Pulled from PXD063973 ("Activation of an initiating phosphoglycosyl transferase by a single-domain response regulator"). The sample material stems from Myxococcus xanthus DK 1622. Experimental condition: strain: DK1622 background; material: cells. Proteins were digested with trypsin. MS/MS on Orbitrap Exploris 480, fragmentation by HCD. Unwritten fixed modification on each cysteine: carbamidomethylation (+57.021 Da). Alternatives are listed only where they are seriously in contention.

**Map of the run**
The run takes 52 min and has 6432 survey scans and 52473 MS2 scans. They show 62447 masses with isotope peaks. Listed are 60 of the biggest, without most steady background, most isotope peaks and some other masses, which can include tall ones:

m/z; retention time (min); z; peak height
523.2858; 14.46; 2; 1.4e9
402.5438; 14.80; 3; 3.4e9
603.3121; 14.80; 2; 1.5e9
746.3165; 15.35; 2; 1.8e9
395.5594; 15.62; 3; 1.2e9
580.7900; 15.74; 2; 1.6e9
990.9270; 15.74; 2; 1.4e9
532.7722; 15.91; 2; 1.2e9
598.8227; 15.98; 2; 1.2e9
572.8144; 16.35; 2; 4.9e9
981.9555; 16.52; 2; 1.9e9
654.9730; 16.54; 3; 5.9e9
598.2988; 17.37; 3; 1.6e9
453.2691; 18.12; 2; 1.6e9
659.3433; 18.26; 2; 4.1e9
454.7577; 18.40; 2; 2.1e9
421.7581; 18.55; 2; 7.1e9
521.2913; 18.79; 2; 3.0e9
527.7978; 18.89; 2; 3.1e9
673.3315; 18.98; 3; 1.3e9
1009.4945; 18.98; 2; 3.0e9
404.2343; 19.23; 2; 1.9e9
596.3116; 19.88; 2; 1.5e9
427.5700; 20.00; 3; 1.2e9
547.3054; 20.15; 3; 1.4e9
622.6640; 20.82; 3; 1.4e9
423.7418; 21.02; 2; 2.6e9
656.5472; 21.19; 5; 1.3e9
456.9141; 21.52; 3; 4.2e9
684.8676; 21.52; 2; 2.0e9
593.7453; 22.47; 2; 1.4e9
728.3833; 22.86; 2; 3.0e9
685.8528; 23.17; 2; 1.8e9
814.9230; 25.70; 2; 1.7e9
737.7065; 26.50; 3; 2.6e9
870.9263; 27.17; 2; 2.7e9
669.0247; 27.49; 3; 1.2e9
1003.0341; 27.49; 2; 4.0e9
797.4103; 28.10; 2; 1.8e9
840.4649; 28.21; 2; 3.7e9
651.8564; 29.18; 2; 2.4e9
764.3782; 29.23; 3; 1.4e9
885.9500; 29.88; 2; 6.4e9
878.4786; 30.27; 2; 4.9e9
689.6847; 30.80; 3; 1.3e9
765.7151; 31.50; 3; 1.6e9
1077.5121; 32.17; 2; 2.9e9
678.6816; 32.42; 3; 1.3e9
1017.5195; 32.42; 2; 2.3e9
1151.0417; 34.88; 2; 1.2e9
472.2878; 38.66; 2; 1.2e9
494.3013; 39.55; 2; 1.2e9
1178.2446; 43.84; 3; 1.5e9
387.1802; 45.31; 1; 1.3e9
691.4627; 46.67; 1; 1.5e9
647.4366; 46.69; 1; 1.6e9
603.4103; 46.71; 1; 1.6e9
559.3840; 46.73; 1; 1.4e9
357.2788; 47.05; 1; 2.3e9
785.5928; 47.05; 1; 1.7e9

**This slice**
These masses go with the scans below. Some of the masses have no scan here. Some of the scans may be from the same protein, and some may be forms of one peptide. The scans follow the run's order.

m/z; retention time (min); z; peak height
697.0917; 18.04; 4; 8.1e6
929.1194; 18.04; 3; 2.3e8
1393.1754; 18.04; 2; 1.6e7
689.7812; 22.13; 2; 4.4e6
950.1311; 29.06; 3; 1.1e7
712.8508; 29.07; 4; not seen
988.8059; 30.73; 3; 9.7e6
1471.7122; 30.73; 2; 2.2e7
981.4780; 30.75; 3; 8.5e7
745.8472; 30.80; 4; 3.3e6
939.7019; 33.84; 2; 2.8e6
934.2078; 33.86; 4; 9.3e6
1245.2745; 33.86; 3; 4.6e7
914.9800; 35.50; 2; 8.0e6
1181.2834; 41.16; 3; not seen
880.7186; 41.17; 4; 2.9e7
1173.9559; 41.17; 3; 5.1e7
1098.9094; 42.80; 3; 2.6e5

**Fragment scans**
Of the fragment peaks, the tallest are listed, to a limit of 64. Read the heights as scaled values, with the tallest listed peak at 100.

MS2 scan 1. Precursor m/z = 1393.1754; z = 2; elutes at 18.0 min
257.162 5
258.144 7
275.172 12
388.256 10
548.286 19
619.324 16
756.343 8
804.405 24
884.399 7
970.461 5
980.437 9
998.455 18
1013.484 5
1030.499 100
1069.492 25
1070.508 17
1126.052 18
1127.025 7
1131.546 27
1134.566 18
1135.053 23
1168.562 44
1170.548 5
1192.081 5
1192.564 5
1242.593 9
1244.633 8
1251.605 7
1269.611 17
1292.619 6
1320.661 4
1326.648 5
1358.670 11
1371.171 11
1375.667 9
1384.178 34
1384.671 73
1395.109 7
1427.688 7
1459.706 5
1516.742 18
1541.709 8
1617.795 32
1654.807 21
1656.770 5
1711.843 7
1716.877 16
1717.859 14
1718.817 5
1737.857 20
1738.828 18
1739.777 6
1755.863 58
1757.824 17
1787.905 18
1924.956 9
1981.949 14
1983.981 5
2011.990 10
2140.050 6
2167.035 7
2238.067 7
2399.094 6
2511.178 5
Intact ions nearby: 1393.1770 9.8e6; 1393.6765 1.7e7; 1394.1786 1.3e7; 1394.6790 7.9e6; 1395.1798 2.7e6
Proposed peptide: TTVTDQGASHAVTGTNLTPEGQACIQK
P(correct): 98%
Annotated peaks: 257.16 = y2-H2O+ | 258.14 = y2-NH3+ | 275.17 = y2+ | 388.26 = y3+ | 548.29 = y4+ | 619.32 = y5+ | 804.41 = y7+ | 970.46 = a10+ | 980.44 = b10-H2O+ | 998.46 = b10+ | 1030.50 = y9+ | 1069.49 = b11+ | 1126.05 = y22-NH3++ | 1131.55 = y10+ | 1134.57 = y22++ | 1168.56 = b12+ | 1192.08 = y23++ | 1242.59 = y24++ | 1244.63 = y11+ | 1251.61 = b13-H2O+ | 1269.61 = b13+ | 1358.67 = y12+ | 1384.18 = precursor-H2O++ | 1384.67 = precursor-NH3++ | 1427.69 = b15+ | 1516.74 = y14+ | 1541.71 = b16+ | 1617.80 = y15+ | 1654.81 = b17+ | 1737.86 = b18-H2O+ | 1738.83 = b18-NH3+ | 1755.86 = b18+ | 1787.91 = y17+ | 1924.96 = y18+ | 1981.95 = b20+ | 2011.99 = y19+ | 2140.05 = y21+ | 2167.04 = b22+ | 2238.07 = b23+ | 2511.18 = b25+

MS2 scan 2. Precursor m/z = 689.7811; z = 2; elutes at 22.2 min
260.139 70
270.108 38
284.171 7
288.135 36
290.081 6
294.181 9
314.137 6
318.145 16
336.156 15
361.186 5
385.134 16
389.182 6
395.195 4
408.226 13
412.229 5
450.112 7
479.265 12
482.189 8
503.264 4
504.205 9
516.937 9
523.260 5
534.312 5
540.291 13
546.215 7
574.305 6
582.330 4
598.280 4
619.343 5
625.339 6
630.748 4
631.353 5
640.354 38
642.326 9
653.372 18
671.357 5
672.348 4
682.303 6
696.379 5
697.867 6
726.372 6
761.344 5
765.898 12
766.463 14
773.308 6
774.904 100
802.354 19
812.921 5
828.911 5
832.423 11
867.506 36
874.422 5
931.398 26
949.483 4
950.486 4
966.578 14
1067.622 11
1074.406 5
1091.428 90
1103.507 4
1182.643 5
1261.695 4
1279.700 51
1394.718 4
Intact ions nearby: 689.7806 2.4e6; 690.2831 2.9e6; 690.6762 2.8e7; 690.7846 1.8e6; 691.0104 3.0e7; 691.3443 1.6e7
Proposed peptide: TWCECYANFK
P(correct): 99%
Annotated peaks: 260.14 = a2+ | 288.14 = b2+ | 294.18 = y2+ | 408.23 = y3+ | 450.11 = int. CEC | 479.27 = y4+ | 546.22 = y8++ | 630.75 = y9-NH3++ | 642.33 = y5+ | 802.35 = y6+ | 931.40 = y7+ | 1074.41 = y8-NH3+ | 1091.43 = y8+

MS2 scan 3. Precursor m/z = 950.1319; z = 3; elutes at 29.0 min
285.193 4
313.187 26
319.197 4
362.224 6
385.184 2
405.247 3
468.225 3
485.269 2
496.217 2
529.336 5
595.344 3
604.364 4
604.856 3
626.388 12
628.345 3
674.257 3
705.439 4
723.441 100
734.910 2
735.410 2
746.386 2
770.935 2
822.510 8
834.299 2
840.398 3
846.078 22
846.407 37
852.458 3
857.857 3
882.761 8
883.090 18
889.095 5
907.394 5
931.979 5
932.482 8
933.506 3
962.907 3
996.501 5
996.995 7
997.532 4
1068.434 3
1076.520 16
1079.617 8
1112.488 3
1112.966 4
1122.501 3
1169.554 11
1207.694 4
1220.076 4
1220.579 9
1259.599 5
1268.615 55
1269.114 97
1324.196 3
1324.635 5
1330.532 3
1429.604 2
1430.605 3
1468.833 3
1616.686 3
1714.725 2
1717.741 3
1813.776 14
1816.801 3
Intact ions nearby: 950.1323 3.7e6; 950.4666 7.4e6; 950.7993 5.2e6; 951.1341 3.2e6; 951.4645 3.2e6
Proposed peptide: LAQPTWCECYANFKEQVPPPLTAK
P(correct): 99%
Annotated peaks: 285.19 = a3+ | 313.19 = b3+ | 319.20 = y3+ | 362.22 = y7++ | 405.25 = int. PPPL | 485.27 = int. KEQV | 496.22 = int. YANF | 529.34 = y5+ | 595.34 = y11-H2O++ | 604.36 = y11++ | 626.39 = y6+ | 674.26 = int. PTWCE | 705.44 = y7-H2O+ | 723.44 = y7+ | 734.91 = y13++ | 735.41 = y13++ 13C | 822.51 = y8+ | 846.08 = y21+++ | 846.41 = y21+++ 13C | 931.98 = y16++ | 932.48 = y16++ 13C | 996.50 = y17++ | 997.00 = y17++ 13C | 1076.52 = y18++ | 1079.62 = y10+ | 1169.55 = y19++ | 1207.69 = y11+ | 1220.08 = y20++ | 1220.58 = y20++ 13C | 1259.60 = y21-H2O++ | 1268.62 = y21++ | 1269.11 = y21++ 13C | 1468.83 = y13+

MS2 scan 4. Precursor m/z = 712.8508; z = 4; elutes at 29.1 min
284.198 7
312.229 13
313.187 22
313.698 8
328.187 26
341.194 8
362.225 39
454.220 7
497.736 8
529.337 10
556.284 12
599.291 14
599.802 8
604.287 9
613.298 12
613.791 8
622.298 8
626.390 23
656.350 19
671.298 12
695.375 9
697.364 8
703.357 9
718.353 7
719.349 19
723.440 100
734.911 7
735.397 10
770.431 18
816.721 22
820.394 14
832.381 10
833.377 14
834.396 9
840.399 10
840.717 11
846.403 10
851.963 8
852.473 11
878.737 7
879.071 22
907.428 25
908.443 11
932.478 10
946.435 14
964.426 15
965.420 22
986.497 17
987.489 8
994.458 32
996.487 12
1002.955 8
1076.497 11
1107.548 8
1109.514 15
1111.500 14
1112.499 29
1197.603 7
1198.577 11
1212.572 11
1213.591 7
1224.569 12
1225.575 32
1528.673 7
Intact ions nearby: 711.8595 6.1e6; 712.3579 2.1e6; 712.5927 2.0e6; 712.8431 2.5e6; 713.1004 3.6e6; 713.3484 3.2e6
The same neutral mass as scan 3, at another charge and at about the same time. Shared peaks include that scan's b3+, y5+, y6+, y7+, y7++, y13++ and y17++.
Proposed peptide: LAQPTWCECYANFKEQVPPPLTAK
P(correct): 90%
Annotated peaks: 313.19 = b3+ | 313.70 = y6++ | 362.23 = y7++ | 529.34 = y5+ | 626.39 = y6+ | 697.36 = b6+ | 723.44 = y7+ | 734.91 = y13++ | 770.43 = y14++ | 851.96 = y15++ | 987.49 = y17-H2O++ | 996.49 = y17++

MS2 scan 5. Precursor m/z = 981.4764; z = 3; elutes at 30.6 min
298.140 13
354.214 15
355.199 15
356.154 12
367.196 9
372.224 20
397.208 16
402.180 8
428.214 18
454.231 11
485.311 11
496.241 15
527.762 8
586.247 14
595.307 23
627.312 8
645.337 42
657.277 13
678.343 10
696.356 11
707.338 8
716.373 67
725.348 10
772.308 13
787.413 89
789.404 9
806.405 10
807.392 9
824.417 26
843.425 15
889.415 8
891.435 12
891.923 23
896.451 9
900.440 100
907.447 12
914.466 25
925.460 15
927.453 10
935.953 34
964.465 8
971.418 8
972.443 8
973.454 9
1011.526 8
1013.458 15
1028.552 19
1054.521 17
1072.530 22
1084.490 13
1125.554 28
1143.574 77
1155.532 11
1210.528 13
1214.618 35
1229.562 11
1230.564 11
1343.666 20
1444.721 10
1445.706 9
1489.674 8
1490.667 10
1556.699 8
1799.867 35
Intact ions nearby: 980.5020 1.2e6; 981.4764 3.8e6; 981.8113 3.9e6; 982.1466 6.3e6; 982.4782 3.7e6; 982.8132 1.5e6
Proposed peptide: TQPTPAEVTFAPSGNTEADQLAACLQPK
P(correct): 99%
Annotated peaks: 298.14 = int. PAE | 354.21 = y3-H2O+ | 355.20 = y3-NH3+ | 356.15 = int. PSGN | 367.20 = int. PTPA | 372.22 = y3+ | 397.21 = int. PAEV | 402.18 = int. CLQ | 428.21 = b4+ | 485.31 = y4+ | 496.24 = int. PTPAE | 586.25 = int. PSGNTE | 595.31 = int. PTPAEV | 645.34 = y5+ | 707.34 = b7-H2O+ | 716.37 = y6+ | 725.35 = b7+ | 787.41 = y7+ | 806.41 = b8-H2O+ | 807.39 = b8-NH3+ | 824.42 = b8+ | 891.44 = y17-H2O++ | 891.92 = y17-NH3++ | 900.44 = y17++ | 907.45 = b9-H2O+ | 925.46 = b9+ | 927.45 = y18-NH3++ | 935.95 = y18++ | 1011.53 = y9-NH3+ | 1028.55 = y9+ | 1054.52 = b10-H2O+ | 1072.53 = b10+ | 1125.55 = b11-H2O+ | 1143.57 = b11+ | 1214.62 = y11+ | 1343.67 = y12+ | 1444.72 = y13+ | 1799.87 = b18+

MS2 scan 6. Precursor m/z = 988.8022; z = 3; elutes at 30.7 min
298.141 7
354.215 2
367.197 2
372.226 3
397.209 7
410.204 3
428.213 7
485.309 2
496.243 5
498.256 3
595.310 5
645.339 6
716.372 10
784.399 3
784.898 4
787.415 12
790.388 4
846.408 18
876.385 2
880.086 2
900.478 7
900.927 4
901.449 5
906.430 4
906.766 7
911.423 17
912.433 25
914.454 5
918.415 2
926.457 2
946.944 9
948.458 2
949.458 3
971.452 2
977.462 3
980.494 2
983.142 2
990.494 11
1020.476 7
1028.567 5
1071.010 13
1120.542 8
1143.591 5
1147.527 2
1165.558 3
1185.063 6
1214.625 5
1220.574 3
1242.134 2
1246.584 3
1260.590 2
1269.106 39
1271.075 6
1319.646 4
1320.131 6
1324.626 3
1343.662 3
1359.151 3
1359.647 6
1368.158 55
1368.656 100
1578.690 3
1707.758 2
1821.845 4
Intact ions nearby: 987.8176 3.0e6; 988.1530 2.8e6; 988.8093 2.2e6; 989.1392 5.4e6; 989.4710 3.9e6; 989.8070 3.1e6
Relative to scan 5, this peptide measures about 21.98 Da heavier. Recurring here: that scan's b4+, y3+, y4+, y5+, y6+, y7+, y9+ and y11+. Shifted by that mass, divided by the ion's charge: that scan's b18+ to 1821.85, y17++ to 911.42, y18++ to 946.94.
Proposed peptide: TQPTPAEVTFAPSGNTEADQLAACLQPK plus a sodium ion in place of a proton (+21.982 Da), site not determined
P(correct): 90%
Annotated peaks: 298.14 = int. PAE | 354.22 = y3-H2O+ | 367.20 = int. PTPA | 372.23 = y3+ | 397.21 = int. PAEV | 410.20 = b4-H2O+ | 428.21 = b4+ | 485.31 = y4+ | 496.24 = int. PTPAE | 498.26 = int. PAEVT | 595.31 = int. PTPAEV | 645.34 = y5+ | 716.37 = y6+ | 787.42 = y7+ | 880.09 = y25+++ | 911.42 = y17++ | 946.94 = y18++ | 983.14 = precursor-NH3+++ | 1020.48 = y19++ | 1028.57 = y9+ | 1071.01 = y20++ | 1120.54 = y21++ | 1143.59 = y10+ | 1185.06 = y22++ | 1214.63 = y11+ | 1220.57 = y23++ | 1260.59 = y24-NH3++ | 1269.11 = y24++ | 1319.65 = y25++ | 1359.15 = y26-H2O++ | 1359.65 = y26-NH3++ | 1368.16 = y26++ | 1368.66 = y26++ 13C | 1707.76 = y16-NH3+ | 1821.85 = b18+

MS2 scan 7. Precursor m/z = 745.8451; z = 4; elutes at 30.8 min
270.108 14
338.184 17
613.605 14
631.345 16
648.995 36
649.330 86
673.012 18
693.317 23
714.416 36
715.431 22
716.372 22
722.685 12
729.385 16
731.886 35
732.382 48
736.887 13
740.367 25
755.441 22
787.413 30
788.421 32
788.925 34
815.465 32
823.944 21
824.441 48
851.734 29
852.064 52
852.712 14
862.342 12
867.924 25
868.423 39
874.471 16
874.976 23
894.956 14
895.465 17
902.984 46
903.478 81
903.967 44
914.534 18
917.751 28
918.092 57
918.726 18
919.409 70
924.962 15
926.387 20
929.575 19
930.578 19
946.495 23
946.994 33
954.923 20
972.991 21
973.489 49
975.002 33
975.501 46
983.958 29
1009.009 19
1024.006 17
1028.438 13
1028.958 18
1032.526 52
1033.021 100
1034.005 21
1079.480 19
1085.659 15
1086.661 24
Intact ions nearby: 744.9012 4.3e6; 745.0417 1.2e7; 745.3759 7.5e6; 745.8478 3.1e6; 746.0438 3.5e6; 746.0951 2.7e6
Proposed peptide: TQPTPAEVTFAPSGNTEADQLAACLQPK with a calcium ion in place of two protons (+37.947 Da) (unlocalised)
P(correct): 40%
Lower-ranked matches: another sequence or form [60%]
Annotated peaks: 716.37 = y6+ | 787.41 = y7+ | 919.41 = y17++ | 954.92 = y18++

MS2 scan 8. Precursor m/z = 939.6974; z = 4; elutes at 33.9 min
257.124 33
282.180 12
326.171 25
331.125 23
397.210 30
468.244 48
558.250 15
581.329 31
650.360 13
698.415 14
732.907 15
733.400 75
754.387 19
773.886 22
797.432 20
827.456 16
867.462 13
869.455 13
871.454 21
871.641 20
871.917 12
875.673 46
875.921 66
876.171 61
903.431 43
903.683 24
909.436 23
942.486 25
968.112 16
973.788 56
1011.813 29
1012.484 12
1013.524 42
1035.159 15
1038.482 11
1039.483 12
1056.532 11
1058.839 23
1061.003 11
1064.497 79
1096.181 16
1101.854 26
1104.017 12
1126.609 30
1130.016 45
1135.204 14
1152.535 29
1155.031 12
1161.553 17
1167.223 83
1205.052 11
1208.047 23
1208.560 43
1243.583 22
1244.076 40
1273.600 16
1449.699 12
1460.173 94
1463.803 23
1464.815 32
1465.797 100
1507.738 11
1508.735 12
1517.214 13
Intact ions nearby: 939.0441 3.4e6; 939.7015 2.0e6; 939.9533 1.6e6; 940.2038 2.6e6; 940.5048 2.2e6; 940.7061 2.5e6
Proposed peptide: unassigned

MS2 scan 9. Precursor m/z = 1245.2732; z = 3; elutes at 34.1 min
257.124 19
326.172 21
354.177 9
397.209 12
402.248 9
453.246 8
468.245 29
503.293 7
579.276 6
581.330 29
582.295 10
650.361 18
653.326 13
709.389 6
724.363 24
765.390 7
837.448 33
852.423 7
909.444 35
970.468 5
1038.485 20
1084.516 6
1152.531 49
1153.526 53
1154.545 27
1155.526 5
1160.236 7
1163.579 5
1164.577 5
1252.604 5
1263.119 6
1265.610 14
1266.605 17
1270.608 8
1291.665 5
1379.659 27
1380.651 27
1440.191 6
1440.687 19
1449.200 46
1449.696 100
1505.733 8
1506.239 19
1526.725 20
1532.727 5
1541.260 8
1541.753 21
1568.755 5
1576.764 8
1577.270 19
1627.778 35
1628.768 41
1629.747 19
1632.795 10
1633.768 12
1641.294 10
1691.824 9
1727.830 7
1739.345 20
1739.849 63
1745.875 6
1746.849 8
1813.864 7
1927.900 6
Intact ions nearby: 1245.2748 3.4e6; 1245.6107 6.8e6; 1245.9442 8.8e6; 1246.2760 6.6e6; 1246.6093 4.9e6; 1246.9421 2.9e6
Proposed peptide: GAQPVEAAIPFEHTTSGLNSVTFNINEGSDFTGAVR
P(correct): 99%
Annotated peaks: 257.12 = b3+ | 326.17 = int. PVE | 354.18 = b4+ | 397.21 = int. PVEA | 402.25 = y4+ | 453.25 = b5+ | 468.25 = int. PVEAA | 503.29 = y5+ | 581.33 = int. PVEAAI | 582.30 = b6+ | 650.36 = y6+ | 653.33 = b7+ | 724.36 = b8+ | 765.39 = y7+ | 837.45 = b9+ | 852.42 = y8+ | 909.44 = y9+ | 1038.49 = y10+ | 1084.52 = y21-NH3++ | 1152.53 = y11+ | 1153.53 = y11+ 13C | 1265.61 = y12+ | 1266.61 = y12+ 13C | 1291.67 = b25++ | 1379.66 = y13+ | 1380.65 = y13+ 13C | 1440.19 = y27-H2O++ | 1440.69 = y27-NH3++ | 1449.20 = y27++ | 1449.70 = y27++ 13C | 1505.73 = y28++ | 1506.24 = y28++ 13C | 1526.73 = y14+ | 1532.73 = b15-NH3+ | 1541.26 = y29++ | 1541.75 = y29++ 13C | 1576.76 = y30++ | 1577.27 = y30++ 13C | 1627.78 = y15+ | 1628.77 = y15+ 13C | 1632.80 = y31-NH3++ | 1641.29 = y31++ | 1739.35 = y33++ | 1739.85 = y33++ 13C | 1813.86 = y17+ | 1927.90 = y18+

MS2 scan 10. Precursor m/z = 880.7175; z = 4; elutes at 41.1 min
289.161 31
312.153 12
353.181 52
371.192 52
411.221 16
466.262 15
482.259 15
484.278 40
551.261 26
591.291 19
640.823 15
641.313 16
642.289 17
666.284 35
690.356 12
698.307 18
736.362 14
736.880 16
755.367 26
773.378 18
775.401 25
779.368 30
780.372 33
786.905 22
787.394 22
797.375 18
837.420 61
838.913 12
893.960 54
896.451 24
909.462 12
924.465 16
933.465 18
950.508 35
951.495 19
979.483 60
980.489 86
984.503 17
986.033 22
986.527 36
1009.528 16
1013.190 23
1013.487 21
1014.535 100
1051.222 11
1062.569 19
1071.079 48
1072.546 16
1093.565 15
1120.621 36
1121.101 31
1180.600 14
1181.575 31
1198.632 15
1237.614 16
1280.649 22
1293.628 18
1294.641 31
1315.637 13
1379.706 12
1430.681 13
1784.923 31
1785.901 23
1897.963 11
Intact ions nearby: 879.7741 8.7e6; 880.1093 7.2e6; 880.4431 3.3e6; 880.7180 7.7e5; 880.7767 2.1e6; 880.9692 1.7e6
Proposed peptide: ELQLPEQASQGVVLGALLTTRPQVMECLVDPK
P(correct): 90%
Annotated peaks: 312.15 = int. VDP | 353.18 = b3-H2O+ | 371.19 = b3+ | 466.26 = b4-H2O+ | 484.28 = b4+ | 736.36 = y12++ | 786.91 = y13++ | 837.42 = y14++ | 893.96 = y15++ | 909.46 = b8+ | 950.51 = y16++ | 979.48 = b9-NH3+ | 986.03 = y17++ | 986.53 = y17++ 13C | 1014.54 = y18++ | 1062.57 = y19-NH3++ | 1071.08 = y19++ | 1120.62 = y20++ | 1181.58 = b11+ | 1198.63 = y22++ | 1280.65 = b12+ | 1315.64 = y11+ | 1379.71 = b13+

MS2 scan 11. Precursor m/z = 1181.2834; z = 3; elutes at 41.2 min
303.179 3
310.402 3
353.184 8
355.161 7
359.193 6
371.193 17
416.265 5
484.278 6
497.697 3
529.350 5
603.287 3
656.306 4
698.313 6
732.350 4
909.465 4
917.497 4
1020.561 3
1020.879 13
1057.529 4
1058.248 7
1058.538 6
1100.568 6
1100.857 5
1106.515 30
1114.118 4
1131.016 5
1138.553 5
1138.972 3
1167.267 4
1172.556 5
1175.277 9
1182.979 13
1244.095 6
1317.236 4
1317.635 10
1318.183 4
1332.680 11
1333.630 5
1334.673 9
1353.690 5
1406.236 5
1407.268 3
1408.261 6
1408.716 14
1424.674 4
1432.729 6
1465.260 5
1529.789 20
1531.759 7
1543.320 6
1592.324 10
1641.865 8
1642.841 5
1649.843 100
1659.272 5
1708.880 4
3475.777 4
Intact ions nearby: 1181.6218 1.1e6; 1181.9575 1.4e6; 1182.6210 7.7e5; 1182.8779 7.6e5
Proposed peptide: ELQLPEQASQGVVLGALLTTRPQVMECLVDPK with a sodium ion in place of a proton (+21.982 Da) (unlocalised)
P(correct): 40%
Lower-ranked matches: another sequence or form [60%]
Annotated peaks: 353.18 = b3-H2O+ | 359.19 = y3+ | 371.19 = b3+ | 484.28 = b4+ | 732.35 = b6+ | 1100.57 = y30+++ | 1175.28 = precursor-H2O+++ | 1406.24 = b26++ | 1529.79 = y28++ | 1592.32 = b29++ | 1642.84 = b16+ | 1649.84 = b30++

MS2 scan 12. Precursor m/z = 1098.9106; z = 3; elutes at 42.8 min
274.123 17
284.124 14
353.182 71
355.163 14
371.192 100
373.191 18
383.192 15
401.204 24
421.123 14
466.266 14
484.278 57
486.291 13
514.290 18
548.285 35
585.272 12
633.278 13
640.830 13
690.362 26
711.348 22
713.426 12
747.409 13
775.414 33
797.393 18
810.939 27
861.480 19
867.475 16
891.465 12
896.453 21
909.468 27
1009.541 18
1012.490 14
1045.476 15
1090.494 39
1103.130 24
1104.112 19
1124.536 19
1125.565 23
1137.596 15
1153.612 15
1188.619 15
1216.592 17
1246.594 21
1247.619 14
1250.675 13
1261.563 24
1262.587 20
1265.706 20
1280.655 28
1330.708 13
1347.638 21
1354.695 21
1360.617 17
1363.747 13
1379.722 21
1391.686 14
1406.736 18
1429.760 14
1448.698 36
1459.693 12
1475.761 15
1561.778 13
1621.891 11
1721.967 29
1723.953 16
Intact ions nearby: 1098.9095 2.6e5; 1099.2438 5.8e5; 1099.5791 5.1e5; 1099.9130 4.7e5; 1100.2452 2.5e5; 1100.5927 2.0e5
Compared with scan 10, the neutral mass is about 225.13 Da lighter. The peaks in common include that scan's b3+, b4+, b8+, b12+ and b13+. Shifted by that mass: scan 10's y11+ to 1090.49 (y9+ here).
Proposed peptide: ELQLPEQASQGVVLGALLTTRPQVMECLVD
P(correct): 90%
Annotated peaks: 353.18 = b3-H2O+ | 355.16 = int. PEQ | 371.19 = b3+ | 373.19 = int. CLV | 421.12 = int. MEC | 466.27 = b4-H2O+ | 484.28 = b4+ | 585.27 = int. PQVME | 891.47 = b8-H2O+ | 909.47 = b8+ | 1090.49 = y9+ | 1103.13 = b21++ | 1246.59 = y10+ | 1280.66 = b12+ | 1347.64 = y11+ | 1379.72 = b13+ | 1448.70 = y12+ | 1475.76 = b14-NH3+ | 1561.78 = y13+

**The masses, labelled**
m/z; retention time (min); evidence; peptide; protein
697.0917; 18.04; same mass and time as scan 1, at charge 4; TTVTDQGASHAVTGTNLTPEGQACIQK; Lipoprotein (Q1D2R6)
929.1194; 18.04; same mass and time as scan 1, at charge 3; TTVTDQGASHAVTGTNLTPEGQACIQK; Lipoprotein (Q1D2R6)
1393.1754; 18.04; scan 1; TTVTDQGASHAVTGTNLTPEGQACIQK; Lipoprotein (Q1D2R6)
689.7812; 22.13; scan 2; TWCECYANFK; Lipoprotein (Q1D2R6)
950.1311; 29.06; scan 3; LAQPTWCECYANFKEQVPPPLTAK; Lipoprotein (Q1D2R6)
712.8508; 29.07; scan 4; LAQPTWCECYANFKEQVPPPLTAK; Lipoprotein (Q1D2R6)
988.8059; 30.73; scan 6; TQPTPAEVTFAPSGNTEADQLAACLQPK plus a sodium ion in place of a proton (+21.982 Da), site not determined; Lipoprotein (Q1D2R6)
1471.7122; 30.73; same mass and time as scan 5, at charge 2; TQPTPAEVTFAPSGNTEADQLAACLQPK; Lipoprotein (Q1D2R6)
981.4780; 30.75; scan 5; TQPTPAEVTFAPSGNTEADQLAACLQPK; Lipoprotein (Q1D2R6)
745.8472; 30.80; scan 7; TQPTPAEVTFAPSGNTEADQLAACLQPK plus a calcium ion in place of two protons (+37.947 Da), site not determined (only a guess); Lipoprotein (Q1D2R6), if the peptide is right
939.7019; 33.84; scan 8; unassigned; -
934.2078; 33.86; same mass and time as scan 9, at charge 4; GAQPVEAAIPFEHTTSGLNSVTFNINEGSDFTGAVR; Lipoprotein (Q1D2R6)
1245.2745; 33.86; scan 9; GAQPVEAAIPFEHTTSGLNSVTFNINEGSDFTGAVR; Lipoprotein (Q1D2R6)
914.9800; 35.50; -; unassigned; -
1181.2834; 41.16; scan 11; ELQLPEQASQGVVLGALLTTRPQVMECLVDPK, carrying a sodium ion in place of a proton (+21.982 Da) at an undetermined site (only a guess); Lipoprotein (Q1D2R6), if the peptide is right
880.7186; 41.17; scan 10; ELQLPEQASQGVVLGALLTTRPQVMECLVDPK; Lipoprotein (Q1D2R6)
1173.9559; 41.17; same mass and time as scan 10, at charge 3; ELQLPEQASQGVVLGALLTTRPQVMECLVDPK; Lipoprotein (Q1D2R6)
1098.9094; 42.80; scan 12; ELQLPEQASQGVVLGALLTTRPQVMECLVD; Lipoprotein (Q1D2R6)

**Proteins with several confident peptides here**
- Scans 1, 2, 3, 4, 5, 6, 9, 10 and 12: 7 peptides of Lipoprotein (MXAN_4900, Q1D2R6). These scans cover residues 53-84, 98-124, 138-197 and 203-230 of its 397 residues. Scans 7 and 11 may belong here too.